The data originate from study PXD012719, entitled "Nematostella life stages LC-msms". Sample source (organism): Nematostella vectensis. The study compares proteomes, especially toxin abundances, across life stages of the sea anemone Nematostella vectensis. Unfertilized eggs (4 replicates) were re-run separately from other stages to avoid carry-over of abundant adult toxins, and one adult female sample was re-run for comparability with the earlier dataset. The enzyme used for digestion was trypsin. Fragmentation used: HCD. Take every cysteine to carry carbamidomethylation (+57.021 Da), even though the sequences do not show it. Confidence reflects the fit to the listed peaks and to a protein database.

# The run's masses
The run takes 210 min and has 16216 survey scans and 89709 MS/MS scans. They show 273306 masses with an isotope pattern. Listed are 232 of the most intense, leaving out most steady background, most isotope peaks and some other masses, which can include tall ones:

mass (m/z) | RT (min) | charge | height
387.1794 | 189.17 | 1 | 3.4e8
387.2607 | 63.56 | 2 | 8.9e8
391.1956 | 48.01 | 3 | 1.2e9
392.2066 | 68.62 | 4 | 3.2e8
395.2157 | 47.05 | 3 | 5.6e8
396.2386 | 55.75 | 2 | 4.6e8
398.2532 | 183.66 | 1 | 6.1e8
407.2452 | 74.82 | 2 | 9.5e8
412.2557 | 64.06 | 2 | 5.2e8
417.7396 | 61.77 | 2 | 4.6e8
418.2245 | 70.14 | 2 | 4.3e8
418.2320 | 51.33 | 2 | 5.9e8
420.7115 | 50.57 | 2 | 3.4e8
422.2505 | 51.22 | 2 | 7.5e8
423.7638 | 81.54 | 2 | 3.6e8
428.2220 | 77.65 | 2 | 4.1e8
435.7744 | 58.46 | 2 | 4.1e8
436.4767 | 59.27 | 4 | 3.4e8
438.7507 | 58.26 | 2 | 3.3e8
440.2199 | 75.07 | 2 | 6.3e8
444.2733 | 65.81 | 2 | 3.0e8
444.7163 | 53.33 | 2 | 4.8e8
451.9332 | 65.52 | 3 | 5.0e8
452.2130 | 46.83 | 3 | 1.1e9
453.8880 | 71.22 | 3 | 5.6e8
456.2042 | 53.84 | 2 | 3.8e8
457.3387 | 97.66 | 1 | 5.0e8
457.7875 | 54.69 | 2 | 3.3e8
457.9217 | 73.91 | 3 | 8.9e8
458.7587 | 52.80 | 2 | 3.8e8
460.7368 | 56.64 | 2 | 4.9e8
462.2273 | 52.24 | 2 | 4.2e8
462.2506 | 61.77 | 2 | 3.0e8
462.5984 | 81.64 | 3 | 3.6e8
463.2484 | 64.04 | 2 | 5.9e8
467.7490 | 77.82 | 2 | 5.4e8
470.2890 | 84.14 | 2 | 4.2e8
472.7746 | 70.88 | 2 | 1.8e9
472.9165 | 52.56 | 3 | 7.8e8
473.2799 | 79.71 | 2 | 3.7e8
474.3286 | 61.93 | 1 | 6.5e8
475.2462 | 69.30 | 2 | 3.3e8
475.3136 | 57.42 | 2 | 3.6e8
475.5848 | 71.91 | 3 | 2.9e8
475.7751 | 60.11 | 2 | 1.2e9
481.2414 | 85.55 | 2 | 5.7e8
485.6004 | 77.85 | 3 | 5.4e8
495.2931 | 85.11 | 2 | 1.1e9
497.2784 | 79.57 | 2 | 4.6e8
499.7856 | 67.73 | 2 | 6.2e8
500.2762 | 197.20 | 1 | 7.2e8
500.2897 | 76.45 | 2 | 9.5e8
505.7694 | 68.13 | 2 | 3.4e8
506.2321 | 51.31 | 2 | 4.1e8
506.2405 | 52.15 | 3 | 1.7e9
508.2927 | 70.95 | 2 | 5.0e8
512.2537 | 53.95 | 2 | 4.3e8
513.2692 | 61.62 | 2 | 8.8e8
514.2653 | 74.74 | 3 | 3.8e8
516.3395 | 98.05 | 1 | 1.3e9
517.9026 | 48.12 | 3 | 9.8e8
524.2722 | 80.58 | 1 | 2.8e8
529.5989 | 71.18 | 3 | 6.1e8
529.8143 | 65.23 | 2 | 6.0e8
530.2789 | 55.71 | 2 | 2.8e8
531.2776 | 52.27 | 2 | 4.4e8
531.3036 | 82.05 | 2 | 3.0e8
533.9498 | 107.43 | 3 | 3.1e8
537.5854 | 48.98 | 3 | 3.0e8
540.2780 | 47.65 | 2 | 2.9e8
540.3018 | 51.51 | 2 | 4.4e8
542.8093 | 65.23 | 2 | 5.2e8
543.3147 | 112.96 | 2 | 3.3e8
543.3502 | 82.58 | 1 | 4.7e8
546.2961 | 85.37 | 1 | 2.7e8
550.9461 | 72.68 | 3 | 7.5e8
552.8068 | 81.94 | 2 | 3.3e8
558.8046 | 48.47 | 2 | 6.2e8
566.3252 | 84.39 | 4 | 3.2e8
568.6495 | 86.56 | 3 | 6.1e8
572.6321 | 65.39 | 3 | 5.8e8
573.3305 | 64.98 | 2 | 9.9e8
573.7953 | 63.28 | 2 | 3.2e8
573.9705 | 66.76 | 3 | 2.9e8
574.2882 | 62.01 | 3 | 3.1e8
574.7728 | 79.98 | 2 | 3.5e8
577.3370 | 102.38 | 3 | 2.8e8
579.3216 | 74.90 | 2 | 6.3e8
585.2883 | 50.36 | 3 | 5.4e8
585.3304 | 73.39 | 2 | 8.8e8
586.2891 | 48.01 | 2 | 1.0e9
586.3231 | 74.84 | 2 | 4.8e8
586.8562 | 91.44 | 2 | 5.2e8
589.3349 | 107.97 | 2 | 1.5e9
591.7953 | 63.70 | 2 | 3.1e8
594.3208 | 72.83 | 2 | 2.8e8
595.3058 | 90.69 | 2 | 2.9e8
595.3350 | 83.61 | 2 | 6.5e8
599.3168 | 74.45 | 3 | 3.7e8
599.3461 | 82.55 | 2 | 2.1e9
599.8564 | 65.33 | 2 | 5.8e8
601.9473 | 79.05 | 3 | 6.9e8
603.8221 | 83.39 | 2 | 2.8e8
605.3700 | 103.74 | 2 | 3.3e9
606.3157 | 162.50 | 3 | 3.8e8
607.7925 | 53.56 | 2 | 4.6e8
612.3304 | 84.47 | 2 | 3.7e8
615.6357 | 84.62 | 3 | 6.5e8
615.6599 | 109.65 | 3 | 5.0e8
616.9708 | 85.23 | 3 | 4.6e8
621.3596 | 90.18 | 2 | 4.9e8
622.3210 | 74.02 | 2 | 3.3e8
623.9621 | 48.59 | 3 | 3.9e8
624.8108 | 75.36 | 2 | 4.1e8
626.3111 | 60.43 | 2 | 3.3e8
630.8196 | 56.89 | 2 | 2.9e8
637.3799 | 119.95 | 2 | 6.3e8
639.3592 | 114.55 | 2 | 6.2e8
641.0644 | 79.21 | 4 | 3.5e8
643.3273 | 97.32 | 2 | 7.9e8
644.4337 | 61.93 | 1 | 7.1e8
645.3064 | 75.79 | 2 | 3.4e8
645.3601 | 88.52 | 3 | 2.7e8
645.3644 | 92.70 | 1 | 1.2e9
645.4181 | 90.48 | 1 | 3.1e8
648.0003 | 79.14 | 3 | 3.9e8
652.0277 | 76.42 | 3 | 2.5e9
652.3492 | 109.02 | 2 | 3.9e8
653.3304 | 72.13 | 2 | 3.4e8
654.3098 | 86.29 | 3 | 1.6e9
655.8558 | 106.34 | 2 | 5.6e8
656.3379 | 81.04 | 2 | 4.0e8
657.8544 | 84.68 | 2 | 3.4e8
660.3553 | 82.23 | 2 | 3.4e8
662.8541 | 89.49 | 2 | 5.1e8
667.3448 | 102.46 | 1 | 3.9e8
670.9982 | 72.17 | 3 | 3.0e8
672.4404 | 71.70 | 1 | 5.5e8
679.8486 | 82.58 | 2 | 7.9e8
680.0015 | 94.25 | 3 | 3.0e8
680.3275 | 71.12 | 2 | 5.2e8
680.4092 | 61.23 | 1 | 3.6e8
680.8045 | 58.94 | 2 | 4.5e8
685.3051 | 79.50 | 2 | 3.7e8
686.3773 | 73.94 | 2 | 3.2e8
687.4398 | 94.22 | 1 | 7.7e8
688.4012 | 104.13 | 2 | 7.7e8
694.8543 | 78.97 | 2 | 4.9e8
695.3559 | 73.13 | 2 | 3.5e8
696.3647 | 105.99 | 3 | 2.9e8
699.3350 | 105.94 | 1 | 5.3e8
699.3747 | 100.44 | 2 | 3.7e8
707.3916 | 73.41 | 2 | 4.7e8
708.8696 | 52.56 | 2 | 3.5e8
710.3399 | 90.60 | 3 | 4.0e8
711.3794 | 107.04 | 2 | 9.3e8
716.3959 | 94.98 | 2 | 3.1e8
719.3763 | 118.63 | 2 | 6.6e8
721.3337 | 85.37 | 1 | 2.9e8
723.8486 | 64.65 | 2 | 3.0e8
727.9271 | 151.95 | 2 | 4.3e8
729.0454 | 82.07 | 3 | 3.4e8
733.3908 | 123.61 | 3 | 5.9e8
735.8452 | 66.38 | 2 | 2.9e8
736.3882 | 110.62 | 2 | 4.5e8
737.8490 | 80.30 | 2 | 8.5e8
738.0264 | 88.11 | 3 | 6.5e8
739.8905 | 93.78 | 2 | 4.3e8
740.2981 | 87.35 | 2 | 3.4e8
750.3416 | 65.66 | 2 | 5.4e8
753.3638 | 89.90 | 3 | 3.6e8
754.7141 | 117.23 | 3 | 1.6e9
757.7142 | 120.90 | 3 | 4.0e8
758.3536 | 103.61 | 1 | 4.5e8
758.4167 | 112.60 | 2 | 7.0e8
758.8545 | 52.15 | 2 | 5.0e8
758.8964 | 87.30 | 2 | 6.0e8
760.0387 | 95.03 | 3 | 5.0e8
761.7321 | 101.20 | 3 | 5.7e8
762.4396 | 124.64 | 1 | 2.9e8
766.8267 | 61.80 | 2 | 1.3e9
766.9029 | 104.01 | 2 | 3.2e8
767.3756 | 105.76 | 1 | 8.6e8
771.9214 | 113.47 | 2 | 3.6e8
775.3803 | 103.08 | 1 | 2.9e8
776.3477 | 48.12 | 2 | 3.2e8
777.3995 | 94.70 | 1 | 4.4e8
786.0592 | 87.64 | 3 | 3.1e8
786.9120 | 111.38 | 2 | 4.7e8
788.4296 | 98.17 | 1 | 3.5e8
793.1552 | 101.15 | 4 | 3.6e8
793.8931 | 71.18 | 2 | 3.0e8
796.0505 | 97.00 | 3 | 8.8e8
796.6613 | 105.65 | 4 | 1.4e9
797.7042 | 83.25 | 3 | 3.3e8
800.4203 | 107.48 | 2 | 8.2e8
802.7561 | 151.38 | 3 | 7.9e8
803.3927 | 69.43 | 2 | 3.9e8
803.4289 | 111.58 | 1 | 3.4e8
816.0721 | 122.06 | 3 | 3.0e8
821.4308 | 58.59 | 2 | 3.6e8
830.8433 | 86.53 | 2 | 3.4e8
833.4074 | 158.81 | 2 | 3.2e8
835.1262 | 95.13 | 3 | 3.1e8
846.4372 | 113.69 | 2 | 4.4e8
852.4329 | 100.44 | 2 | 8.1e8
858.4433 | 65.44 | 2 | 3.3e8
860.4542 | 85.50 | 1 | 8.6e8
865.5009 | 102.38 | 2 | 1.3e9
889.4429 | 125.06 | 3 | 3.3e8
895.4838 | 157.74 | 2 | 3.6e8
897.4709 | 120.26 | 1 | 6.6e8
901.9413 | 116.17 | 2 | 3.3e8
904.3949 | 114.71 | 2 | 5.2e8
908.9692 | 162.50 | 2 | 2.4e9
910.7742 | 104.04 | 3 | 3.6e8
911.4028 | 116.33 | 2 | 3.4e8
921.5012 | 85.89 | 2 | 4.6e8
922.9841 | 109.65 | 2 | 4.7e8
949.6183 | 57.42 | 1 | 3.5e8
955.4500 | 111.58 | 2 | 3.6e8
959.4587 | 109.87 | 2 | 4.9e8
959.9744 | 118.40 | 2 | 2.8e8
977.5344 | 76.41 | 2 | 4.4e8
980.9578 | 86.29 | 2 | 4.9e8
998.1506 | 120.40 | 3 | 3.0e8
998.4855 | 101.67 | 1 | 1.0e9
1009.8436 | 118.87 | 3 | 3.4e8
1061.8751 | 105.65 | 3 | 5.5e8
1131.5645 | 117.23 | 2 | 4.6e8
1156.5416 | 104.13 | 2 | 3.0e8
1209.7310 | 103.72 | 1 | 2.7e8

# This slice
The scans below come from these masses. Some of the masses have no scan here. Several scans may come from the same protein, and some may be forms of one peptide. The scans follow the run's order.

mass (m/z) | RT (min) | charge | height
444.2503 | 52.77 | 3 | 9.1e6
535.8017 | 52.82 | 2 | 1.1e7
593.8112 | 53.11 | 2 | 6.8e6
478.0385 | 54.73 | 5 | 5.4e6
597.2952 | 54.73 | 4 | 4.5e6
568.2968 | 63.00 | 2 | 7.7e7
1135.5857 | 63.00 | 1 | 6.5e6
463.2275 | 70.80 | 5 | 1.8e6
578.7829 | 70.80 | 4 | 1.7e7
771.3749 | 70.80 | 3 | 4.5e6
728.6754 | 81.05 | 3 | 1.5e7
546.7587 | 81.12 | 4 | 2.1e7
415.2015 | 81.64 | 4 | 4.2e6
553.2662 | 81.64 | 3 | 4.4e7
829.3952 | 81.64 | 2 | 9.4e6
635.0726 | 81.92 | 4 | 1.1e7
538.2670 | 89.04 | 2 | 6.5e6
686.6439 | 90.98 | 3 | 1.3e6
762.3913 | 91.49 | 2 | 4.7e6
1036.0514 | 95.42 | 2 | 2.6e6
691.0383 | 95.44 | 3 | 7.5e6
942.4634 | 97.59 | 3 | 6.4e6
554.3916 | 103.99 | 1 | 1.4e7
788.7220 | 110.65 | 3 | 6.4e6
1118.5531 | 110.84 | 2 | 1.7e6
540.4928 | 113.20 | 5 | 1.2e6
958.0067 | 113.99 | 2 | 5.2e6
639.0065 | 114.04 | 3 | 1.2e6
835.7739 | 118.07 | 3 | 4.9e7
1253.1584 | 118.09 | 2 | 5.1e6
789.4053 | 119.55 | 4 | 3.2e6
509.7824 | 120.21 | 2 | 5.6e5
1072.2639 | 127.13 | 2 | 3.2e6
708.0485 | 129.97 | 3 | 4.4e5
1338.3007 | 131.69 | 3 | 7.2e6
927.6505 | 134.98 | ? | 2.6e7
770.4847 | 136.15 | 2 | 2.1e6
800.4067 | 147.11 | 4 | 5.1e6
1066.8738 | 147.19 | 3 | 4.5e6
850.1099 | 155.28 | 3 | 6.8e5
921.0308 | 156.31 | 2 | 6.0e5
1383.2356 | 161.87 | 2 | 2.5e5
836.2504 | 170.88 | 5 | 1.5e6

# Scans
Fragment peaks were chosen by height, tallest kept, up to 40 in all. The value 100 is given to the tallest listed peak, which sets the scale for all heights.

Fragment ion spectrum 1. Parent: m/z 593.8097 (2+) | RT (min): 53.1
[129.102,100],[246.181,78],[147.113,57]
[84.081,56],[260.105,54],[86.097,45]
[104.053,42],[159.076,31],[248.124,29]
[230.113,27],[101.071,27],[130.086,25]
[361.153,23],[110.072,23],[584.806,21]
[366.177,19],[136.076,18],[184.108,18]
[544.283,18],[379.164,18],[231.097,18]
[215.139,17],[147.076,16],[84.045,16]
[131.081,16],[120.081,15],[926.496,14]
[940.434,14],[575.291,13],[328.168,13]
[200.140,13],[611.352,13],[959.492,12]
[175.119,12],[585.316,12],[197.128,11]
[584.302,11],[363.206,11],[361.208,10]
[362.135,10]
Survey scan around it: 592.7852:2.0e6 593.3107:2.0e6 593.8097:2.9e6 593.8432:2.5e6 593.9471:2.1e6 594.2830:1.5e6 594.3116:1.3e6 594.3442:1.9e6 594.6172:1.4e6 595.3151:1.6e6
Proposed peptides:
1. TGTSDIHLDVK selected as M+1 99%
Peak identities: y1-H2O at 129.102, y2 at 246.181, y1 at 147.113, imm(K-NH3) at 84.081, imm(L/I) at 86.097, b2 at 159.076, y1-NH3 at 130.086, imm(H) at 110.072, prec-H2O²⁺ isotope at 584.806, int(DIH) at 366.177, a2 at 131.081, y8 at 926.496, b9 at 940.434, y5 at 611.352, prec-H2O²⁺ at 584.302, y3 at 361.208

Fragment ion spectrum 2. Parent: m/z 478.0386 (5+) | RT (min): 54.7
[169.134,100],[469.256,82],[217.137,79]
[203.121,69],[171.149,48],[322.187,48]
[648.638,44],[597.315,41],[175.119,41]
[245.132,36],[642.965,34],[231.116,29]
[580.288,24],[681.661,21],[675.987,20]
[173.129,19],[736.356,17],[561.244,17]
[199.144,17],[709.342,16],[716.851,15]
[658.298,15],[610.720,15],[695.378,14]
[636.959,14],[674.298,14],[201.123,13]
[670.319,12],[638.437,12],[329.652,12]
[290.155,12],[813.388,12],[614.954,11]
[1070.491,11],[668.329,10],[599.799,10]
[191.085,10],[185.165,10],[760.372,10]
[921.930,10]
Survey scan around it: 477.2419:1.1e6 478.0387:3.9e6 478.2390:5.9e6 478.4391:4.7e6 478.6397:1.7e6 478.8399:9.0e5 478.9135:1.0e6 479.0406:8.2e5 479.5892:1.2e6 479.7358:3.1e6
Proposed peptides:
1. IMVVTGEHSPHKEQSEQFFR 99%
Peak identities: y3 at 469.256, a2 at 217.137, int(MV-CO) at 203.121, int(VV-CO) at 171.149, y2 at 322.187, y16³⁺ at 648.638, y4 at 597.315, y1 at 175.119, b2 at 245.132, int(MV) at 231.116, y4-NH3 at 580.288, y17³⁺ at 681.661, int(VT-CO) at 173.129, int(VV) at 199.144, y11²⁺ at 716.851, int(VT) at 201.123, y6 at 813.388, y15³⁺ at 614.954, y8 at 1070.491, y10²⁺ at 668.329, y9²⁺ at 599.799, y12²⁺ at 760.372, y15²⁺ at 921.930

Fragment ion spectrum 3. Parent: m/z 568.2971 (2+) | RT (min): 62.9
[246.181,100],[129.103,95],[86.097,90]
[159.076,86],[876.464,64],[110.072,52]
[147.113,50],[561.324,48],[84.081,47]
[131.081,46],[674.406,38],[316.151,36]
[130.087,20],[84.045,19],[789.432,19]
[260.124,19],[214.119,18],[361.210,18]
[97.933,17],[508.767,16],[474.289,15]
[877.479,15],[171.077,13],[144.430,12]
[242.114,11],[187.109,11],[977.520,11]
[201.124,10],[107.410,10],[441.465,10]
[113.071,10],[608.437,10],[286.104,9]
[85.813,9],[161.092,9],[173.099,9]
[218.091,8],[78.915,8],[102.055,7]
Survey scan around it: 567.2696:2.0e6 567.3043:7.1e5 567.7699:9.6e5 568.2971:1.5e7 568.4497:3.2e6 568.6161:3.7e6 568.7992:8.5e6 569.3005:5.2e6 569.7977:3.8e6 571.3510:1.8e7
Proposed peptides:
1. TGTSDISLDVK 99%
Peak identities: y2 at 246.181, y1-H2O at 129.103, imm(L/I) at 86.097, b2 at 159.076, y8 at 876.464, y1 at 147.113, y5 at 561.324, imm(K-NH3) at 84.081, a2 at 131.081, y6 at 674.406, int(SDI) at 316.151, y1-NH3 at 130.087, y7 at 789.432, b3 at 260.124, y3 at 361.210, y10-H2O²⁺ at 508.767, y4 at 474.289, b3-H2O at 242.114, y9 at 977.520, int(IS) at 201.124

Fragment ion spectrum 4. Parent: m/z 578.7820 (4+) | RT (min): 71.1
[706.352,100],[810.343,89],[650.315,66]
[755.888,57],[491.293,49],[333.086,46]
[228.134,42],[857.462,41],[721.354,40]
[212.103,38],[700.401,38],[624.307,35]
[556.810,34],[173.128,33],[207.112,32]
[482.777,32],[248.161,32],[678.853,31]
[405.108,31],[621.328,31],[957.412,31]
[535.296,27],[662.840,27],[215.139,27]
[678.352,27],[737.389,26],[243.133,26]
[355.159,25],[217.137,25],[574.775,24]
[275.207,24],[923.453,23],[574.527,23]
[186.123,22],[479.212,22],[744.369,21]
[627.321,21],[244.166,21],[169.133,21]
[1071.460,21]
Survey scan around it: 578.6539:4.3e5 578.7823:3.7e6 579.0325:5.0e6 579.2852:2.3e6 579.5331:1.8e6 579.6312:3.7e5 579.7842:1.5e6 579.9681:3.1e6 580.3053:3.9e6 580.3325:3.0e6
Proposed peptides:
1. KTGKPNIELMENFCDEMKK 90%
Peak identities: y6 at 810.343, y5 at 650.315, b9²⁺ at 491.293, b10²⁺ at 556.810, b9-NH3²⁺ at 482.777, b12²⁺ isotope at 678.853, int(CDE) at 405.108, b11²⁺ at 621.328, y7 at 957.412, y4 at 535.296, b12²⁺ at 678.352, prec-NH3⁴⁺ isotope at 574.775, y2 at 275.207, prec-NH3⁴⁺ at 574.527, y7²⁺ at 479.212, y8 at 1071.460

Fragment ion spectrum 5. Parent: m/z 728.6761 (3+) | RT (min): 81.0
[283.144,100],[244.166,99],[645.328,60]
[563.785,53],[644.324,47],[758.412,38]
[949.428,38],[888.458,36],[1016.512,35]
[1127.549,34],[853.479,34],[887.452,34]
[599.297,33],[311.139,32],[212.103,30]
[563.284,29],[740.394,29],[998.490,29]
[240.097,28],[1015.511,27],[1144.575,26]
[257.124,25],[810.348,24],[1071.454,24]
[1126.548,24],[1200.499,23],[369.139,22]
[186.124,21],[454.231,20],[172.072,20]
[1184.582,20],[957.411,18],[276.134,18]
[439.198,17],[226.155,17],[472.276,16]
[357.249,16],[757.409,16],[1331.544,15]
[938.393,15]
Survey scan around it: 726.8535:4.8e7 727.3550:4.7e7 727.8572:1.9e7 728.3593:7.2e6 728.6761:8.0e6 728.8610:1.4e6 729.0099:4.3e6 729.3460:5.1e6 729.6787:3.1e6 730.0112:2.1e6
Against scan 4, the neutral mass is about 128.09 Da lighter. Recurring here: that scan's y6, y7 and y8.
Proposed peptides:
1. TGKPNIELMENFCDEMKK 90%
Peak identities: y15²⁺ at 949.428, b8 at 853.479, b7 at 740.394, y6 at 810.348, y8 at 1071.454, y9 at 1200.499, y7 at 957.411, y10 at 1331.544

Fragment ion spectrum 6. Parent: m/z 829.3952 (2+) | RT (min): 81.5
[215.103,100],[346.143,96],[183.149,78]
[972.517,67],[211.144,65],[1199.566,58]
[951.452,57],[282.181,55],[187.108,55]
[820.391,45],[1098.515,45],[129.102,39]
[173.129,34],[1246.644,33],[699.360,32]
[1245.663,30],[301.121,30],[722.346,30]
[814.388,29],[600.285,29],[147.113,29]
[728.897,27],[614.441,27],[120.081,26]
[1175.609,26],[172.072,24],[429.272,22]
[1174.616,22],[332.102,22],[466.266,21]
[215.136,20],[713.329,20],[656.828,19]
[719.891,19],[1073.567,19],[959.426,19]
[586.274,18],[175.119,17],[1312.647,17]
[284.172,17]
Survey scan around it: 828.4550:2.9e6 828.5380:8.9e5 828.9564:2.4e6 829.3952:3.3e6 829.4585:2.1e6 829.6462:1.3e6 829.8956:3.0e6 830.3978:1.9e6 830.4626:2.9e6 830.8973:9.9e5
Proposed peptides:
1. DVMITFHDLGMNHK 99%
Peak identities: b2 at 215.103, b3 at 346.143, y10 at 1199.566, y8 at 951.452, a2 at 187.108, prec-H2O²⁺ at 820.391, y9 at 1098.515, y1-H2O at 129.102, y6 at 699.360, y12²⁺ at 722.346, y7 at 814.388, y10²⁺ at 600.285, y1 at 147.113, imm(F) at 120.081, y11²⁺ at 656.828, b8 at 959.426, y5 at 586.274, y11 at 1312.647, y2 at 284.172

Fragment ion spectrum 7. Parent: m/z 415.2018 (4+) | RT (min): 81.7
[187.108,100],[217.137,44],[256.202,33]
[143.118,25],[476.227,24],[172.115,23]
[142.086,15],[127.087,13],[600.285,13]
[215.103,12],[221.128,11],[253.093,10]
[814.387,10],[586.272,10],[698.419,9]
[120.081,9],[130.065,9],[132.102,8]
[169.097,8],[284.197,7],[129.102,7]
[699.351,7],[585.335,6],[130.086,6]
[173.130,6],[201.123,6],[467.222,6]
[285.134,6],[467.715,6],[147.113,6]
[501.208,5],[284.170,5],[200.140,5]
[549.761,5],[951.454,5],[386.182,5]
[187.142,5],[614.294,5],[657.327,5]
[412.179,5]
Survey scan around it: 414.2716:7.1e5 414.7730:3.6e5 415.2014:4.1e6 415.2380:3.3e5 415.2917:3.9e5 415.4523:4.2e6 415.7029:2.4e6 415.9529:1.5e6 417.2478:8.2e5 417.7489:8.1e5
Same neutral mass as scan 6, at another charge and at about the same time. Recurring here: that scan's b2, y1, y2, y5, y7, y8 and y10²⁺.
Proposed peptides:
1. DVMITFHDLGMNHK 99%
Peak identities: a2 at 187.108, y8²⁺ at 476.227, y10²⁺ at 600.285, b2 at 215.103, int(HD) at 253.093, y7 at 814.387, y5 at 586.272, imm(F) at 120.081, y1-H2O at 129.102, y1-NH3 at 130.086, y8-H2O²⁺ at 467.222, int(FH) at 285.134, y8-NH3²⁺ at 467.715, y1 at 147.113, int(TFHD) at 501.208, y2 at 284.170, y9²⁺ at 549.761, y8 at 951.454, int(TFH) at 386.182

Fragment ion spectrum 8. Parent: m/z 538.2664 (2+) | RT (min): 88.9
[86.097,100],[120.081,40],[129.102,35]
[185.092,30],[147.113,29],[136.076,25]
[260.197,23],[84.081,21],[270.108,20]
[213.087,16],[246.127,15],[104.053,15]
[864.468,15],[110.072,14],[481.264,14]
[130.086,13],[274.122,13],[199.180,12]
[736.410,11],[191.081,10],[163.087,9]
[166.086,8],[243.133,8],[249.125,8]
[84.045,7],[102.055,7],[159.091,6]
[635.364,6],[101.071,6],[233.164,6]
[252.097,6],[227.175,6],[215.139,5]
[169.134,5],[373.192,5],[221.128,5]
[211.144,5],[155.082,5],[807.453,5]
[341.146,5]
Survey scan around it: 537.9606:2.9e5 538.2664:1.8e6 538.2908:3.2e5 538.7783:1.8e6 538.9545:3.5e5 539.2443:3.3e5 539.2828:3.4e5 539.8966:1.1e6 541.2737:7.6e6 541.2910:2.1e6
Proposed peptides:
1. [Carbamyl]-FLMHEDIK 30%
2. another sequence or form 70%
Peak identities: imm(L/I) at 86.097, imm(F) at 120.081, y1-H2O at 129.102, y1 at 147.113, y2 at 260.197, imm(K-NH3) at 84.081, imm(M) at 104.053, imm(H) at 110.072, y1-NH3 at 130.086, b1 at 191.081, a1 at 163.087, imm(E-H2O) at 84.045, imm(E) at 102.055

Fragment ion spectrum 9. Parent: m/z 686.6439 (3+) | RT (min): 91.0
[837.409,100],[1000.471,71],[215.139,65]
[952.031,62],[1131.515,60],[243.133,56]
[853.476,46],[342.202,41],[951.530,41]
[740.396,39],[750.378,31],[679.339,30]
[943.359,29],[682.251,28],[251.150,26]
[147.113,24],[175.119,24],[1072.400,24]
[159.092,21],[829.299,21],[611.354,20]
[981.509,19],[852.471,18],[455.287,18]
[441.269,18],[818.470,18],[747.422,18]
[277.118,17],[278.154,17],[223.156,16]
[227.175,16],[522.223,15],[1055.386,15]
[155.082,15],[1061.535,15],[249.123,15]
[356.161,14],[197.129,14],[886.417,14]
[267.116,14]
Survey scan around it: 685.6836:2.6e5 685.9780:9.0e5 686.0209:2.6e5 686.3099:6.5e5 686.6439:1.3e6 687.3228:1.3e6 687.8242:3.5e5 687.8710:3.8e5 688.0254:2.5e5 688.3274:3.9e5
Proposed peptides:
1. TGKPNIELMENFCDEMK selected as M+2 99%
Peak identities: b8 at 853.476, b7 at 740.396, b12-NH3²⁺ at 679.339, y7 at 943.359, y5 at 682.251, y1 at 147.113, y8 at 1072.400, b6 at 611.354, y2 at 278.154, y4 at 522.223, y8-NH3 at 1055.386

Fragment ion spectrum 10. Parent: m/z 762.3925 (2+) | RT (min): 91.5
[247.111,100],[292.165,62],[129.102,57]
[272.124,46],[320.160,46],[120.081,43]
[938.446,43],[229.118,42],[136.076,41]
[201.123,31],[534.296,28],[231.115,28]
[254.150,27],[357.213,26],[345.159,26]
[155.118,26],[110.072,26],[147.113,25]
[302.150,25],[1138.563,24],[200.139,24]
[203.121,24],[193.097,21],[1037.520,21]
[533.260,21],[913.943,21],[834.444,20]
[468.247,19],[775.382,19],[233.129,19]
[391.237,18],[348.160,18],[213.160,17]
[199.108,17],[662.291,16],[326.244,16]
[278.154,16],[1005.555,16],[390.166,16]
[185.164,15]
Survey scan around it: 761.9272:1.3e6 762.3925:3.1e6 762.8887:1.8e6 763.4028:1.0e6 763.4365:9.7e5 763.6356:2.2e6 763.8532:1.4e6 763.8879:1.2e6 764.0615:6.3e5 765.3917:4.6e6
Proposed peptides:
1. VGDLTVYIEGEEAK selected as M+1 90%
Peak identities: a2 at 129.102, b3 at 272.124, y8 at 938.446, imm(Y) at 136.076, y2-NH3 at 201.123, y1 at 147.113, y10 at 1138.563, y2-H2O at 200.139, y9 at 1037.520, y5 at 533.260, b5-H2O at 468.247, y7 at 775.382, y6 at 662.291

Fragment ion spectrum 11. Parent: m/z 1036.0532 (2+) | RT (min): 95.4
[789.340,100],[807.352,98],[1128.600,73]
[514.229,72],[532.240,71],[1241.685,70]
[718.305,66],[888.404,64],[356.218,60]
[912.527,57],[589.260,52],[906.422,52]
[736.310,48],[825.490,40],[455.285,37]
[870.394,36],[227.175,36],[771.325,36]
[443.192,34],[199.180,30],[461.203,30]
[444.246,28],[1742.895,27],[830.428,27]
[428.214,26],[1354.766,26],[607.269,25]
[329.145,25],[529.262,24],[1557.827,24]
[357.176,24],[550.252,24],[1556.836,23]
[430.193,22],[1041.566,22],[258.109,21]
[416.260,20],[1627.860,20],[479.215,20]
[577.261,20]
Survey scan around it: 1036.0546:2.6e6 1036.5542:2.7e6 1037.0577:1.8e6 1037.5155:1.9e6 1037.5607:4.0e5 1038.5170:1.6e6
Proposed peptides:
1. SLKDASDILSESPQAIQLR 99%
Peak identities: y10 at 1128.600, y11 at 1241.685, y8 at 912.527, y7 at 825.490, b4 at 444.246, y16 at 1742.895, b8 at 830.428, y12 at 1354.766, y14 isotope at 1557.827, y14 at 1556.836, y9 at 1041.566, y3 at 416.260, y15 at 1627.860

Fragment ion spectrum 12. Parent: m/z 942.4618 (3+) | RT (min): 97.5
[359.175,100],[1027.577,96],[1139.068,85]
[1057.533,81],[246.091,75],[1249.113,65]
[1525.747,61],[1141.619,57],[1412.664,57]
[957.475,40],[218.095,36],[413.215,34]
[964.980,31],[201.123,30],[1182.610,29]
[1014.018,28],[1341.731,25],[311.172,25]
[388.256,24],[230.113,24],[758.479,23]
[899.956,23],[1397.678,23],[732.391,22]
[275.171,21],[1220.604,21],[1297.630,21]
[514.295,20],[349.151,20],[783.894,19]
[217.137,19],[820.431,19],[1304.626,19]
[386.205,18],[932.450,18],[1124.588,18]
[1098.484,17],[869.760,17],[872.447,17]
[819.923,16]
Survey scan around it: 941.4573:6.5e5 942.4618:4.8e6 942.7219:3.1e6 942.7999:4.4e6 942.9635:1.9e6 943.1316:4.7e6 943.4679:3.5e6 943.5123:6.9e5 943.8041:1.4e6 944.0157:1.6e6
Proposed peptides:
1. VTQGYYSLDNDDLSINPGDKLELQK 90%
Peak identities: y9 at 1027.577, y20²⁺ at 1139.068, y19²⁺ at 1057.533, y22²⁺ at 1249.113, y10 at 1141.619, y17²⁺ at 957.475, b2 at 201.123, y18²⁺ at 1014.018, y12 at 1341.731, b3-H2O at 311.172, y3 at 388.256, int(TQ) at 230.113, y6 at 758.479, y16²⁺ at 899.956, y2 at 275.171, y21²⁺ at 1220.604, y9²⁺ at 514.295, int(QGY) at 349.151, y23-NH3²⁺ at 1304.626, b4 at 386.205, y10-NH3 at 1124.588

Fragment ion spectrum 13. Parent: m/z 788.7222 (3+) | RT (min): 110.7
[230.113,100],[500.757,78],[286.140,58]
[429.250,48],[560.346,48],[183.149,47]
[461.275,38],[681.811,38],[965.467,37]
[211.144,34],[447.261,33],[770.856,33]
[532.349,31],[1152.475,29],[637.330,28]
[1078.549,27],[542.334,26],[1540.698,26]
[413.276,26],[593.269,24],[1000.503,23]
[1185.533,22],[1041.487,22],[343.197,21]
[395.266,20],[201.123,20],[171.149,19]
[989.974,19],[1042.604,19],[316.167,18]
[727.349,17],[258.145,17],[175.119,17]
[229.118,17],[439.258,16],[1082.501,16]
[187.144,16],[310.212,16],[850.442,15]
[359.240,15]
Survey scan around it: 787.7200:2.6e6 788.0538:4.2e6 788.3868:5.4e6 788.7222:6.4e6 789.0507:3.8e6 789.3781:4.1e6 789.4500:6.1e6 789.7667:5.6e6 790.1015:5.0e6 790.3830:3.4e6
Proposed peptides:
1. VEQRPSNMQDVIDNVYDLAR selected as M+2 90%
Peak identities: y8 at 965.467, y5 at 637.330, y9 at 1078.549, b10²⁺ at 593.269, b10 at 1185.533, a2 at 201.123, y1 at 175.119, b2 at 229.118, y7 at 850.442, y3 at 359.240

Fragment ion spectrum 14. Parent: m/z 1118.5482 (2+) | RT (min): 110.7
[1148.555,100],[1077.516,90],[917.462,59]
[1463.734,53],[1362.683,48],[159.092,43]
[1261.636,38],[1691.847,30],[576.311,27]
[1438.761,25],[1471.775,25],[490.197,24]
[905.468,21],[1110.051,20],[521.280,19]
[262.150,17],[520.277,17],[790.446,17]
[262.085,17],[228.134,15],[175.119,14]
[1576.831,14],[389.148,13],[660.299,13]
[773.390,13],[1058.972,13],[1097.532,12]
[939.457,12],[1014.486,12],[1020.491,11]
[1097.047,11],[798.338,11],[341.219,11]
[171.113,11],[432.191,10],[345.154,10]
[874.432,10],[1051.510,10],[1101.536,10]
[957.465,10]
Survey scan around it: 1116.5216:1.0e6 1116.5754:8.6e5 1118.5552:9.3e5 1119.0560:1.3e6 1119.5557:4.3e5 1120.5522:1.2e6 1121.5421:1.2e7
Proposed peptides:
1. AVTCIDLTTLAGDDTITNVSR 90%
Peak identities: y11 at 1148.555, y10 at 1077.516, y14 at 1463.734, y13 at 1362.683, y12 at 1261.636, y16 at 1691.847, y5 at 576.311, int(TCID) at 490.197, y8 at 905.468, prec-NH3²⁺ at 1110.051, y2 at 262.150, y7 at 790.446, int(TC) at 262.085, y1 at 175.119, y15 at 1576.831, int(CID) at 389.148, b6 at 660.299, b7 at 773.390, y9 at 1020.491, b2 at 171.113, b4 at 432.191, b8 at 874.432, b9-H2O at 957.465

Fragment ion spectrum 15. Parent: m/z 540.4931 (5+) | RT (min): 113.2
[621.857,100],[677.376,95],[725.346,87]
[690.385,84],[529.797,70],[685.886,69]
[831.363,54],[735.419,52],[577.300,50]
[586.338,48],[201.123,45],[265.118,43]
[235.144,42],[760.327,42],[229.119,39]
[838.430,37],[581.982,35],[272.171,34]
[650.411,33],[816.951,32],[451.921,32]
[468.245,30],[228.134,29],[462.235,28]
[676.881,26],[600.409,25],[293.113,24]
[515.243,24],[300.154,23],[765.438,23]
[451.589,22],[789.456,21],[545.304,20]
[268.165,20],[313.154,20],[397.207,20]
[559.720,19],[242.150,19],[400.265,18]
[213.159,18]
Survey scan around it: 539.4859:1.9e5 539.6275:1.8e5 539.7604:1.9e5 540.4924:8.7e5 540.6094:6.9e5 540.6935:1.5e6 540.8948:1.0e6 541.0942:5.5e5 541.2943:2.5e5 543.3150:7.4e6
Proposed peptides:
1. APVAEAADLVEYVQALGHVDHLKPR 99%
Peak identities: y11²⁺ at 621.857, y12-NH3²⁺ at 677.376, b8 at 725.346, y9²⁺ at 529.797, y12²⁺ at 685.886, y13²⁺ at 735.419, y10²⁺ at 586.338, int(DL-CO) at 201.123, int(EY-CO) at 265.118, int(DL) at 229.119, b9 at 838.430, y2 at 272.171, y5 at 650.411, y14²⁺ at 816.951, b5 at 468.245, int(VQ) at 228.134, int(YVQA) at 462.235, y12-H2O²⁺ at 676.881, int(EY) at 293.113, int(VAE) at 300.154, y6 at 765.438, b3 at 268.165, int(PVAE) at 397.207, int(ALG) at 242.150, y3 at 400.265, int(LV) at 213.159
Likely co-fragmented peptide: HMVFMGGAVLADIMK, 3+, precursor 540.61. Ions: b4 at 515.243, y5 at 577.300, y6 at 690.385, b7 at 760.327, y7 at 789.456, b8 at 831.363

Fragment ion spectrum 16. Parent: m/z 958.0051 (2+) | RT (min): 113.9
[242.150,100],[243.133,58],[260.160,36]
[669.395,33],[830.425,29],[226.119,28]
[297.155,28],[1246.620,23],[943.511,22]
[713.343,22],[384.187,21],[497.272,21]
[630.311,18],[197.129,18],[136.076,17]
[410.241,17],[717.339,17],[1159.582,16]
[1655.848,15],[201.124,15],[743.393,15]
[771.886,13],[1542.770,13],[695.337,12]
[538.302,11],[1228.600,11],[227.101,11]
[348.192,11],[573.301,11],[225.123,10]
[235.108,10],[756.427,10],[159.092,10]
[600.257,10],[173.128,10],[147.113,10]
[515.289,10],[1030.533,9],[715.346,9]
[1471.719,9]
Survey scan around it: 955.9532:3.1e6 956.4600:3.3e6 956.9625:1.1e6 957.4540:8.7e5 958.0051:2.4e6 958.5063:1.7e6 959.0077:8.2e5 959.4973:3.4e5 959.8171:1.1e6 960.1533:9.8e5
Compared with scan 11, this peptide measures about 156.10 Da lighter. The peaks in common include that scan's b8. Moved by the same mass: that scan's y3 to 260.160 (y2 here), y7 to 669.395 (y6 here), y8 to 756.427 (y7 here).
Proposed peptides:
1. SLKDASDILSESPQAIQL 99%
Peak identities: y2-H2O at 242.150, y2-NH3 at 243.133, y2 at 260.160, y6 at 669.395, b8 at 830.425, int(PQ) at 226.119, int(PQA) at 297.155, b12 at 1246.620, b9 at 943.511, int(SPQA) at 384.187, b5-H2O at 497.272, int(PQAI) at 410.241, b7 at 717.339, b11 at 1159.582, b16 at 1655.848, b2 at 201.124, b15²⁺ at 771.886, b15 at 1542.770, int(PQAIQ) at 538.302, b12-H2O at 1228.600, y7 at 756.427, a2 at 173.128, b5 at 515.289, b10 at 1030.533, b14 at 1471.719

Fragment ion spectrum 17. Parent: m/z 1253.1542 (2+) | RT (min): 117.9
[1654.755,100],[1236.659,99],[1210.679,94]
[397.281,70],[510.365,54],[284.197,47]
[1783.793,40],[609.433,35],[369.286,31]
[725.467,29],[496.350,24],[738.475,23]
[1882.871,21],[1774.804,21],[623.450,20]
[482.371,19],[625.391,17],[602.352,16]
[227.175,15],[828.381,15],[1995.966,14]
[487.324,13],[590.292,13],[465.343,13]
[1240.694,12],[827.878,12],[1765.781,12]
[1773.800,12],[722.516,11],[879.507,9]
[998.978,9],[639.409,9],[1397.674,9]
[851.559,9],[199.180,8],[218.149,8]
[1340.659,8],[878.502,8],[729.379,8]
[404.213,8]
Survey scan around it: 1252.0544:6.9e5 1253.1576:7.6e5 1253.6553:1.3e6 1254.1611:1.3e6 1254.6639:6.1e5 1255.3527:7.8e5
Proposed peptides:
1. ILGLILVEPCGATSSFKEWGEAK 99%
Peak identities: y15 at 1654.755, b4 at 397.281, b5 at 510.365, b3 at 284.197, y16 at 1783.793, a4 at 369.286, y17 at 1882.871, b6 at 623.450, a5 at 482.371, b2 at 227.175, y15²⁺ isotope at 828.381, y5 at 590.292, y15²⁺ at 827.878, y16-H2O at 1765.781, b7 at 722.516, y13 at 1397.674, b8 at 851.559, a2 at 199.180, y2 at 218.149, y12 at 1340.659, y4 at 404.213

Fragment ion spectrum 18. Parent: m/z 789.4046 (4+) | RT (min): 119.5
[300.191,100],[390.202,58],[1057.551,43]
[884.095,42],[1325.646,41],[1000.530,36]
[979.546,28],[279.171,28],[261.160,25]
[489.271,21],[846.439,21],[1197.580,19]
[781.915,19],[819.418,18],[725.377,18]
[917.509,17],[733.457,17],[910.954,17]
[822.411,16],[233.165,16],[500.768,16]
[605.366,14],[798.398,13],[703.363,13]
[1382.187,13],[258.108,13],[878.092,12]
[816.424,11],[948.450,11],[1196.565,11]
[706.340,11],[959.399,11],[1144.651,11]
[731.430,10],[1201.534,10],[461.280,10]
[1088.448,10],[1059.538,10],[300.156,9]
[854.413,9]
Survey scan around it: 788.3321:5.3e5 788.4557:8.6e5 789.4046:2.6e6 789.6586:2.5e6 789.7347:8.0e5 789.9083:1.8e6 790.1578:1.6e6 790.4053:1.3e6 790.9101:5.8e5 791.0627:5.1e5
Proposed peptides:
1. KYSILKPDCGTSVLEEKPDTMAEGLLLF 90%
Peak identities: int(SVL) at 300.191, b24³⁺ at 884.095, b24²⁺ at 1325.646, y2 at 279.171, y2-H2O at 261.160, b15²⁺ at 846.439, b14²⁺ at 781.915, b13²⁺ at 725.377, b6 at 733.457, b16²⁺ at 910.954, b5 at 605.366, b21³⁺ at 798.398, b25²⁺ at 1382.187, int(AEG) at 258.108, int(EGL) at 300.156

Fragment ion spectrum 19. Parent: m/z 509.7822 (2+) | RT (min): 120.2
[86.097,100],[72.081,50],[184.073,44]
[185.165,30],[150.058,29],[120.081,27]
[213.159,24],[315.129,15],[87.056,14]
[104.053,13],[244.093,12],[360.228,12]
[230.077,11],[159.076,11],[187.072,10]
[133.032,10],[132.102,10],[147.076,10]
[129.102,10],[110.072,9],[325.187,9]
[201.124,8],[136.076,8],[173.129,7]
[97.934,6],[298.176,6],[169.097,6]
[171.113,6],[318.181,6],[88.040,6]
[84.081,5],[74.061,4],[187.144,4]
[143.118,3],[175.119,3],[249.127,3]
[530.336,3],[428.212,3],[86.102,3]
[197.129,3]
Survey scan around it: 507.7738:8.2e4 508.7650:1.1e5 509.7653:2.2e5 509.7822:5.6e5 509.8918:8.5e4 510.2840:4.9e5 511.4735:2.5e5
Proposed peptides: not identified

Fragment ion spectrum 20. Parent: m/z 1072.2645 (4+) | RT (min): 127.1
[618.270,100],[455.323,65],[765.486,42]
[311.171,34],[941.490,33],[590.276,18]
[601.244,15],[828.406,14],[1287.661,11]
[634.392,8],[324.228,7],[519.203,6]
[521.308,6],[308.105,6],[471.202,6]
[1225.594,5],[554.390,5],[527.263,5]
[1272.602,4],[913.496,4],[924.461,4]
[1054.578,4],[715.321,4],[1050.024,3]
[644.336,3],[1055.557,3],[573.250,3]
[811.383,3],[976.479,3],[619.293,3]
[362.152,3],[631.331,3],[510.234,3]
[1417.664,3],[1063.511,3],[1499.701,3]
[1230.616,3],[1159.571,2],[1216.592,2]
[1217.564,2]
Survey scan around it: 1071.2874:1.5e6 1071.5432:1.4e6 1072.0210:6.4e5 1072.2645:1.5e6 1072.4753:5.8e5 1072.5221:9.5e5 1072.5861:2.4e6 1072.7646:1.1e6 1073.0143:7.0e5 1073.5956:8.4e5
Proposed peptides:
1. DRFVIYHLDAPGQETGAENLSNDYQYPTINELADMVGK selected as M+2 55%
2. another sequence or form 45%
Peak identities: y12 at 1287.661, y12²⁺ at 644.336, y9 at 976.479, b25²⁺ at 1417.664, b10 at 1230.616, b9 at 1159.571

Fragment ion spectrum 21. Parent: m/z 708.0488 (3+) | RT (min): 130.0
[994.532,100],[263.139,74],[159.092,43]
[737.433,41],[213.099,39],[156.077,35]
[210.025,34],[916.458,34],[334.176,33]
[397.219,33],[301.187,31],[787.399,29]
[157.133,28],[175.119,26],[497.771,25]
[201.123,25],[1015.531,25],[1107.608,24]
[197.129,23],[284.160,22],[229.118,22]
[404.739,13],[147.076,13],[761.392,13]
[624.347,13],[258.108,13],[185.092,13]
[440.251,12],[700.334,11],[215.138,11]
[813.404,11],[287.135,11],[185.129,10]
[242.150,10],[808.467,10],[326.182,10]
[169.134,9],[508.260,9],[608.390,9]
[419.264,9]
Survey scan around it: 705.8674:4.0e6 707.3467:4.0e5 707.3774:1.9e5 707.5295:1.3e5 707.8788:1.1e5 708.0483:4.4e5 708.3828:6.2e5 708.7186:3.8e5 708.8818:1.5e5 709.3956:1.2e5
Proposed peptides:
1. LRAPVAEAADLVEYVQALGH 99%
Peak identities: b10 at 994.532, y5²⁺ at 263.139, b7 at 737.433, y2 at 213.099, y1 at 156.077, y8 at 916.458, y4 at 397.219, y7 at 787.399, int(AL-CO) at 157.133, b10²⁺ at 497.771, int(DL-CO) at 201.123, y9 at 1015.531, b11 at 1107.608, int(PV) at 197.129, int(DL) at 229.118, b8²⁺ at 404.739, y6 at 624.347, int(AAD) at 258.108, b9²⁺ at 440.251, int(AL) at 185.129, int(ALG) at 242.150, b8 at 808.467, y3 at 326.182, int(PV-CO) at 169.134, y9²⁺ at 508.260, b6 at 608.390

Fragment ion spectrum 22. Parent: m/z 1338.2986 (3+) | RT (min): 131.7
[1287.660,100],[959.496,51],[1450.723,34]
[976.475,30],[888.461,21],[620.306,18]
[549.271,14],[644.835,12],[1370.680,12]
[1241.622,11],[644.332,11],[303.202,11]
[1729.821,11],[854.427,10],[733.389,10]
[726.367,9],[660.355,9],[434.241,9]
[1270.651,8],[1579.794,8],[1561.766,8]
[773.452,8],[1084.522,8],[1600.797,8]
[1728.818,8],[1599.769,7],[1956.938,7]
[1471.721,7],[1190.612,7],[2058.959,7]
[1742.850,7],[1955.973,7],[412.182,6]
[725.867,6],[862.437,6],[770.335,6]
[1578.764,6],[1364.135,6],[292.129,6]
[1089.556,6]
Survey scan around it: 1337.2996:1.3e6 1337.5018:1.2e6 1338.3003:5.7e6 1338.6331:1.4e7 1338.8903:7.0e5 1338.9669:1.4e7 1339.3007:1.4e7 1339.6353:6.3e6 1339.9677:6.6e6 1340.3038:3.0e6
Proposed peptides:
1. FVIYHLDAPGQETGAENLSNDYQYPTINELADMVGK 99%
Peak identities: y12 at 1287.660, b8 at 959.496, y13 at 1450.723, y9 at 976.475, b7 at 888.461, y6 at 620.306, y5 at 549.271, y12²⁺ isotope at 644.835, b12 at 1370.680, b11 at 1241.622, y12²⁺ at 644.332, y3 at 303.202, b16 isotope at 1729.821, y7 at 733.389, y13²⁺ isotope at 726.367, b5 at 660.355, y4 at 434.241, y14-NH3 at 1561.766, b16 at 1728.818, b15 at 1599.769, b13 at 1471.721, y11 at 1190.612, b18 at 1955.973, int(PGQE) at 412.182, y13²⁺ at 725.867, y8 at 862.437, y14 at 1578.764, int(YQ) at 292.129, y10 at 1089.556

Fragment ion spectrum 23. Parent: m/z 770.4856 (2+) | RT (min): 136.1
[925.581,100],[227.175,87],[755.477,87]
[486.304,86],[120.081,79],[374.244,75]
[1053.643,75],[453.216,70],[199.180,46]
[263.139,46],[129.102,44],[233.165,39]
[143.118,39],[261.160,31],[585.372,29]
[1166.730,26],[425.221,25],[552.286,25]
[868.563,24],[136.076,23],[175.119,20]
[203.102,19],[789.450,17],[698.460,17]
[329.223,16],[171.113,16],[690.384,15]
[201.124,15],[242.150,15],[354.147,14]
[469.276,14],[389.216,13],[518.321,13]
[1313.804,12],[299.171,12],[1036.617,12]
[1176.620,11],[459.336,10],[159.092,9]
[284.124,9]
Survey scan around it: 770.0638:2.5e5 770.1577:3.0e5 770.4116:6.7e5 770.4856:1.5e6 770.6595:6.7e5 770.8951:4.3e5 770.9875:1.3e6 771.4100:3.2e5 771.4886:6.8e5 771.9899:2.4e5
Proposed peptides:
1. LLFIQGLGLVPTLR 99%
Peak identities: y9 at 925.581, b2 at 227.175, y7 at 755.477, y4 at 486.304, imm(F) at 120.081, b3 at 374.244, y10 at 1053.643, a2 at 199.180, int(LF-CO) at 233.165, int(GL-CO) at 143.118, int(LF) at 261.160, y5 at 585.372, y11 at 1166.730, y8 at 868.563, y1 at 175.119, y6 at 698.460, int(GL) at 171.113, int(IQ) at 242.150, y4-NH3 at 469.276, int(FIQ) at 389.216, y10-H2O²⁺ at 518.321, y12 at 1313.804, int(IQG) at 299.171, y10-NH3 at 1036.617

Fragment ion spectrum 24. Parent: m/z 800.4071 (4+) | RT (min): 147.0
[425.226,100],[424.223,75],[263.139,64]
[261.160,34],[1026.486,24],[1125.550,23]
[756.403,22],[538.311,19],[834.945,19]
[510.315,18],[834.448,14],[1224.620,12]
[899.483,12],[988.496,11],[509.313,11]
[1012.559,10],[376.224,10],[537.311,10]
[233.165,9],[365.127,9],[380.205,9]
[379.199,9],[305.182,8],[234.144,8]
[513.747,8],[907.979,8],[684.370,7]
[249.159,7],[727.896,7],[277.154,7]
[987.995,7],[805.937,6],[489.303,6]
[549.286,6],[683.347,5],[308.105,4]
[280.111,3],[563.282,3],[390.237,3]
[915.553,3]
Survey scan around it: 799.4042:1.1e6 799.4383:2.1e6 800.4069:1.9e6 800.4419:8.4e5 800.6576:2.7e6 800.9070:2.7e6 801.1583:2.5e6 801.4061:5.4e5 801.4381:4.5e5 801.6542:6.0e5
Proposed peptides:
1. VLDHFALDDVVCFGVGSGANILCHLALASK 99%
Peak identities: b9 at 1026.486, b10 at 1125.550, y15²⁺ at 756.403, y17²⁺ isotope at 834.945, y17²⁺ at 834.448, b11 at 1224.620, y8 at 899.483, y19²⁺ isotope at 988.496, y9 at 1012.559, int(CFG) at 365.127, y3 at 305.182, y2 at 234.144, b9²⁺ at 513.747, y18²⁺ at 907.979, y13²⁺ at 684.370, y14²⁺ at 727.896, y19²⁺ at 987.995, y16²⁺ at 805.937, y5 at 489.303, b6 at 683.347, b10²⁺ at 563.282

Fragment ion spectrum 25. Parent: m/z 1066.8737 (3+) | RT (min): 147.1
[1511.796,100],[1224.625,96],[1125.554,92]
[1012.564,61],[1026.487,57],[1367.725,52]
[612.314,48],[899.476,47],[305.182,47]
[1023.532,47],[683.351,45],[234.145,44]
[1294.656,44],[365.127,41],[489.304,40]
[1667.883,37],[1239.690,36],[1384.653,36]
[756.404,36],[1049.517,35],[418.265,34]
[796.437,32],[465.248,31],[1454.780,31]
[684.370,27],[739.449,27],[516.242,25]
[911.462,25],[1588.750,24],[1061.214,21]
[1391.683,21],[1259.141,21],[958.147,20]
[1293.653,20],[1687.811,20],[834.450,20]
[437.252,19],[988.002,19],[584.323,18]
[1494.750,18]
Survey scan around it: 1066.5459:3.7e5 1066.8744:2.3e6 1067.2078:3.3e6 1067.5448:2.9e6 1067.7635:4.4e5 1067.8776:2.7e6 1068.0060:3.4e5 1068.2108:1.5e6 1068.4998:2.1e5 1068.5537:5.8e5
Same neutral mass as scan 24, at another charge and at about the same time. Recurring here: that scan's y3, y5, y8, y9, y13²⁺, y15²⁺, y17²⁺ and y19²⁺.
Proposed peptides:
1. VLDHFALDDVVCFGVGSGANILCHLALASK 99%
Peak identities: y15 at 1511.796, b11 at 1224.625, b10 at 1125.554, y9 at 1012.564, b9 at 1026.487, b5 at 612.314, y8 at 899.476, y3 at 305.182, b6 at 683.351, y2 at 234.145, int(CFG) at 365.127, y5 at 489.304, y17 at 1667.883, y11 at 1239.690, b12 at 1384.653, y15²⁺ at 756.404, y4 at 418.265, b7 at 796.437, b4 at 465.248, y14 at 1454.780, y13²⁺ at 684.370, y7 at 739.449, b8 at 911.462, b14 at 1588.750, prec-NH3³⁺ at 1061.214, b15 at 1687.811, y17²⁺ at 834.450, a4 at 437.252, y19²⁺ at 988.002, a5 at 584.323

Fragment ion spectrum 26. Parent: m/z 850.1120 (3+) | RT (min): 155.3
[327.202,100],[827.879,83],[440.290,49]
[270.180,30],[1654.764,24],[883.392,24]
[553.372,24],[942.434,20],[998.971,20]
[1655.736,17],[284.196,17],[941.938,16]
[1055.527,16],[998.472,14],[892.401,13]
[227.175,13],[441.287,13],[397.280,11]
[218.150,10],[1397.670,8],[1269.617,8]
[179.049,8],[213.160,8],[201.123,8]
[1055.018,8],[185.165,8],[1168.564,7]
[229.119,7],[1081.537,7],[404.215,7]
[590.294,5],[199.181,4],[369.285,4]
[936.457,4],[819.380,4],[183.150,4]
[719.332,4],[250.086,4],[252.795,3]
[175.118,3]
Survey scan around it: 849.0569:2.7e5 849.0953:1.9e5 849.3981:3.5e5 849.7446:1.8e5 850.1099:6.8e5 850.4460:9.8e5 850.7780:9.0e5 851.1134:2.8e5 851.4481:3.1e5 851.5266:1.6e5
Against scan 17, this peptide measures about 43.02 Da heavier. Shared peaks include scan 17's y2, y4, y5, y13, y15 and y15²⁺. Moved by the same mass: that scan's b4 to 440.290, b5 to 553.372.
Proposed peptides:
1. [Carbamyl]-ILGLILVEPCGATSSFKEWGEAK 85%
2. another sequence or form 15%
Peak identities: b3 at 327.202, y15²⁺ at 827.879, b4 at 440.290, b2 at 270.180, y15 at 1654.764, y16-H2O²⁺ at 883.392, b5 at 553.372, y17²⁺ isotope at 942.434, y18²⁺ isotope at 998.971, int(LGL) at 284.196, y17²⁺ at 941.938, y19²⁺ isotope at 1055.527, y18²⁺ at 998.472, y16²⁺ at 892.401, int(LI) at 227.175, int(LGLI) at 397.280, y2 at 218.150, y13 at 1397.670, y11 at 1269.617, int(LV) at 213.160, y2-NH3 at 201.123, y19²⁺ at 1055.018, int(LV-CO) at 185.165, y10 at 1168.564, int(VE) at 229.119, y9 at 1081.537, y4 at 404.215, y5 at 590.294, int(LI-CO) at 199.181, y6 at 719.332

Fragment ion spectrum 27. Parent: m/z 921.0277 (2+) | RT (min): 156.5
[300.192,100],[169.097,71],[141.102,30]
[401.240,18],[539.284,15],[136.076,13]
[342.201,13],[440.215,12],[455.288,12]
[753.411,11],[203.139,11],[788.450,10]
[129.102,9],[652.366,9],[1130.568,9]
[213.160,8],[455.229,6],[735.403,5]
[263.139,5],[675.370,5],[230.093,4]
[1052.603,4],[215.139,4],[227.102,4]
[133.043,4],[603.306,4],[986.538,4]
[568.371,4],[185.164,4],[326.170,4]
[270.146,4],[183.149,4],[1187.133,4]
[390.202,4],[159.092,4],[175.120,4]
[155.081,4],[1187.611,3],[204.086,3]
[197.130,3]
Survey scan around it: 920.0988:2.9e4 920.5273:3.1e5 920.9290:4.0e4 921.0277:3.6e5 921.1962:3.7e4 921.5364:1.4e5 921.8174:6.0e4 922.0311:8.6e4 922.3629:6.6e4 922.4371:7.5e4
Proposed peptides: not identified

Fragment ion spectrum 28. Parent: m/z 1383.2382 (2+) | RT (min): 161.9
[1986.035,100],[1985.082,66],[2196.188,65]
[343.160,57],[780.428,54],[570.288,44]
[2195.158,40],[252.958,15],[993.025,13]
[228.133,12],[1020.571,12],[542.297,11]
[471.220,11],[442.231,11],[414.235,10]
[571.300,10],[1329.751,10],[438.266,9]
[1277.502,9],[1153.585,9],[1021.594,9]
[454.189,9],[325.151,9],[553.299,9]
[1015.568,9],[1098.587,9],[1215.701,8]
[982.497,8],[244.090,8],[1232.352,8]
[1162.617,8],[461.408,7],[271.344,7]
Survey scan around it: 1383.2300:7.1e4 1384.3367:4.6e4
Proposed peptides:
1. VGADVQPIPDDLSELTVEEVAEVLVK selected as M+1 90%
Peak identities: b4 at 343.160, b8 at 780.428, b6 at 570.288, y20 at 2195.158, y18²⁺ at 993.025, b3 at 228.133, a6 at 542.297, b5 at 442.231, a5 at 414.235, y21-NH3²⁺ at 1153.585, b4-H2O at 325.151, y9 at 1015.568, y11 at 1215.701

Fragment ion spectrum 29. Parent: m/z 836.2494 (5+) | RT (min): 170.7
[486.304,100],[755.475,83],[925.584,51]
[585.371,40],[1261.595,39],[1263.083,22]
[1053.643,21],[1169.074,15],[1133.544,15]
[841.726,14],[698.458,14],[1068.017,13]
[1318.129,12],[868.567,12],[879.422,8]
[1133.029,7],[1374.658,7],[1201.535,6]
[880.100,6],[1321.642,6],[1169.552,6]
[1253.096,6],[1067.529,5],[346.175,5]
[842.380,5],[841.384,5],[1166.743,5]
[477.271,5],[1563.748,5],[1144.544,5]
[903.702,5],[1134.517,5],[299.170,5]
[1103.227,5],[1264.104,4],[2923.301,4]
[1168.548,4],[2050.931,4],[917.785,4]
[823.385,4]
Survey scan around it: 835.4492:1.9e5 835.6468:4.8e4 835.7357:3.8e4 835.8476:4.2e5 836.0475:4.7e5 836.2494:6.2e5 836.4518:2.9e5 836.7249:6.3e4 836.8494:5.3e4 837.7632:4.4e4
Proposed peptides:
1. YSILKPDCGTSVLEEKPDTMAEGLLLFIQGLGLVPTLR selected as M+3 90%
Peak identities: y4 at 486.304, y7 at 755.475, y9 at 925.584, y5 at 585.371, b23²⁺ at 1261.595, y10 at 1053.643, b23³⁺ isotope at 841.726, y6 at 698.458, b24²⁺ at 1318.129, y8 at 868.567, b20²⁺ at 1133.029, b25²⁺ at 1374.658, b12 at 1321.642, b23-NH3²⁺ at 1253.096, b19²⁺ at 1067.529, b3-H2O at 346.175, b23³⁺ at 841.384, y11 at 1166.743, b4 at 477.271, b14 at 1563.748, int(IQG) at 299.170, b21²⁺ at 1168.548

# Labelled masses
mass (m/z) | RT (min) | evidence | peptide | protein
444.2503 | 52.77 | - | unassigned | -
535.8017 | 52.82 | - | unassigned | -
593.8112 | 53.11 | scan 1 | TGTSDIHLDVK selected as M+1 | EGF-like domain-containing protein (A7SVI9)
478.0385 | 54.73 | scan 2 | IMVVTGEHSPHKEQSEQFFR | Protein NDRG3 (A7SUY2)
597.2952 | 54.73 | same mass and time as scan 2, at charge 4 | IMVVTGEHSPHKEQSEQFFR | Protein NDRG3 (A7SUY2)
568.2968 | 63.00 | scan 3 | TGTSDISLDVK | EGF-like domain-containing protein (A7SVI9)
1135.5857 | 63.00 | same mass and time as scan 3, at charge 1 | TGTSDISLDVK | EGF-like domain-containing protein (A7SVI9)
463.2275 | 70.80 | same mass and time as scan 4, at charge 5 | KTGKPNIELMENFCDEMKK | Protein NDRG3 (A7SUY2)
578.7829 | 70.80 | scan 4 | KTGKPNIELMENFCDEMKK | Protein NDRG3 (A7SUY2)
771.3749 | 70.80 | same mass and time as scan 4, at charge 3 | KTGKPNIELMENFCDEMKK | Protein NDRG3 (A7SUY2)
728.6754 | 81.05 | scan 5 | TGKPNIELMENFCDEMKK | Protein NDRG3 (A7SUY2)
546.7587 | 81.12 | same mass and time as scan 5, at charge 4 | TGKPNIELMENFCDEMKK | Protein NDRG3 (A7SUY2)
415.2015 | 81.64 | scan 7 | DVMITFHDLGMNHK | Protein NDRG3 (A7SUY2)
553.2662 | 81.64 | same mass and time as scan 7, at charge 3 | DVMITFHDLGMNHK | Protein NDRG3 (A7SUY2)
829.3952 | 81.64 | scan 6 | DVMITFHDLGMNHK | Protein NDRG3 (A7SUY2)
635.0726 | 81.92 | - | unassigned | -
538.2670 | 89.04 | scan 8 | [Carbamyl]-FLMHEDIK (only a guess) | Protein NDRG3 (A7SUY2), if the peptide is right
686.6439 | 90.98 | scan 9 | TGKPNIELMENFCDEMK selected as M+2 | Protein NDRG3 (A7SUY2)
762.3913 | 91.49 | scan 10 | VGDLTVYIEGEEAK selected as M+1 | Protein NDRG3 (A7SUY2)
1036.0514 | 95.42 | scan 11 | SLKDASDILSESPQAIQLR | Band 7 domain-containing protein (A7RZ13)
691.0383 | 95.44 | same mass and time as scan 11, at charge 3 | SLKDASDILSESPQAIQLR | Band 7 domain-containing protein (A7RZ13)
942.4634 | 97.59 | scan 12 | VTQGYYSLDNDDLSINPGDKLELQK | SAM domain-containing protein (A7RVI0)
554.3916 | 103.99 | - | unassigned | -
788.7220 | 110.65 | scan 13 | VEQRPSNMQDVIDNVYDLAR selected as M+2 | SAM domain-containing protein (A7RVI0)
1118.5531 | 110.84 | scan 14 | AVTCIDLTTLAGDDTITNVSR | Deoxyribose-phosphate aldolase (A7S9A2)
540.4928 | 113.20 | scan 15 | APVAEAADLVEYVQALGHVDHLKPR | UDP-glucuronosyltransferase (A7T0W3)
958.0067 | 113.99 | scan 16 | SLKDASDILSESPQAIQL | Band 7 domain-containing protein (A7RZ13)
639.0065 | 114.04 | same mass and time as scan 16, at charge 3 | SLKDASDILSESPQAIQL | Band 7 domain-containing protein (A7RZ13)
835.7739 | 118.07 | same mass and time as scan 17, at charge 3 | ILGLILVEPCGATSSFKEWGEAK | Protein NDRG3 (A7SUY2)
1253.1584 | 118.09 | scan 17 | ILGLILVEPCGATSSFKEWGEAK | Protein NDRG3 (A7SUY2)
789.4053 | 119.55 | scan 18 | KYSILKPDCGTSVLEEKPDTMAEGLLLF | Protein NDRG3 (A7SUY2)
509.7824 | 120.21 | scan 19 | unassigned | -
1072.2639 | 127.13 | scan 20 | DRFVIYHLDAPGQETGAENLSNDYQYPTINELADMVGK selected as M+2 (uncertain) | Protein NDRG3 (A7SUY2), if the peptide is right
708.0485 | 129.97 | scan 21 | LRAPVAEAADLVEYVQALGH | UDP-glucuronosyltransferase (A7T0W3)
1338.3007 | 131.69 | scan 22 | FVIYHLDAPGQETGAENLSNDYQYPTINELADMVGK | Protein NDRG3 (A7SUY2)
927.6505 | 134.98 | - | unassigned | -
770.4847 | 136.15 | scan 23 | LLFIQGLGLVPTLR | Protein NDRG3 (A7SUY2)
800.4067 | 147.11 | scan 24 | VLDHFALDDVVCFGVGSGANILCHLALASK | Protein NDRG3 (A7SUY2)
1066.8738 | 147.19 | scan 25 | VLDHFALDDVVCFGVGSGANILCHLALASK | Protein NDRG3 (A7SUY2)
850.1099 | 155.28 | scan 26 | [Carbamyl]-ILGLILVEPCGATSSFKEWGEAK | Protein NDRG3 (A7SUY2)
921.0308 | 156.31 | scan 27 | unassigned | -
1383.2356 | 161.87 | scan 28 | VGADVQPIPDDLSELTVEEVAEVLVK selected as M+1 | SAM domain-containing protein (A7RVI0)
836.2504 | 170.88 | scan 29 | YSILKPDCGTSVLEEKPDTMAEGLLLFIQGLGLVPTLR selected as M+3 | Protein NDRG3 (A7SUY2)

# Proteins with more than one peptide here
- Scans 1 and 3: 2 peptides of EGF-like domain-containing protein (NEMVEDRAFT_v1g218117, A7SVI9). These scans cover residues 53-63 and 851-861 of its 4953 residues.
- Scans 2, 4, 5, 6, 7, 9, 10, 17, 18, 22, 23, 24, 25, 26 and 29: 12 peptides of Protein NDRG3 (NEMVEDRAFT_v1g247562, A7SUY2). These scans cover residues 14-27, 40-53, 72-137, 142-164, 191-209, 248-267 and 276-314 of its 336 residues. Scans 8 and 20 may belong here too.
- Scans 11 and 16: 2 peptides of Band 7 domain-containing protein (NEMVEDRAFT_v1g98301, A7RZ13). These scans cover residues 159-177 of its 211 residues.
- Scans 12, 13 and 28: 3 peptides of SAM domain-containing protein (NEMVEDRAFT_v1g202754, A7RVI0). These scans cover residues 96-115, 123-147 and 430-455 of its 513 residues.
- Scans 15 and 21: 2 peptides of UDP-glucuronosyltransferase (NEMVEDRAFT_v1g140893, A7T0W3). These scans cover residues 275-301 of its 330 residues.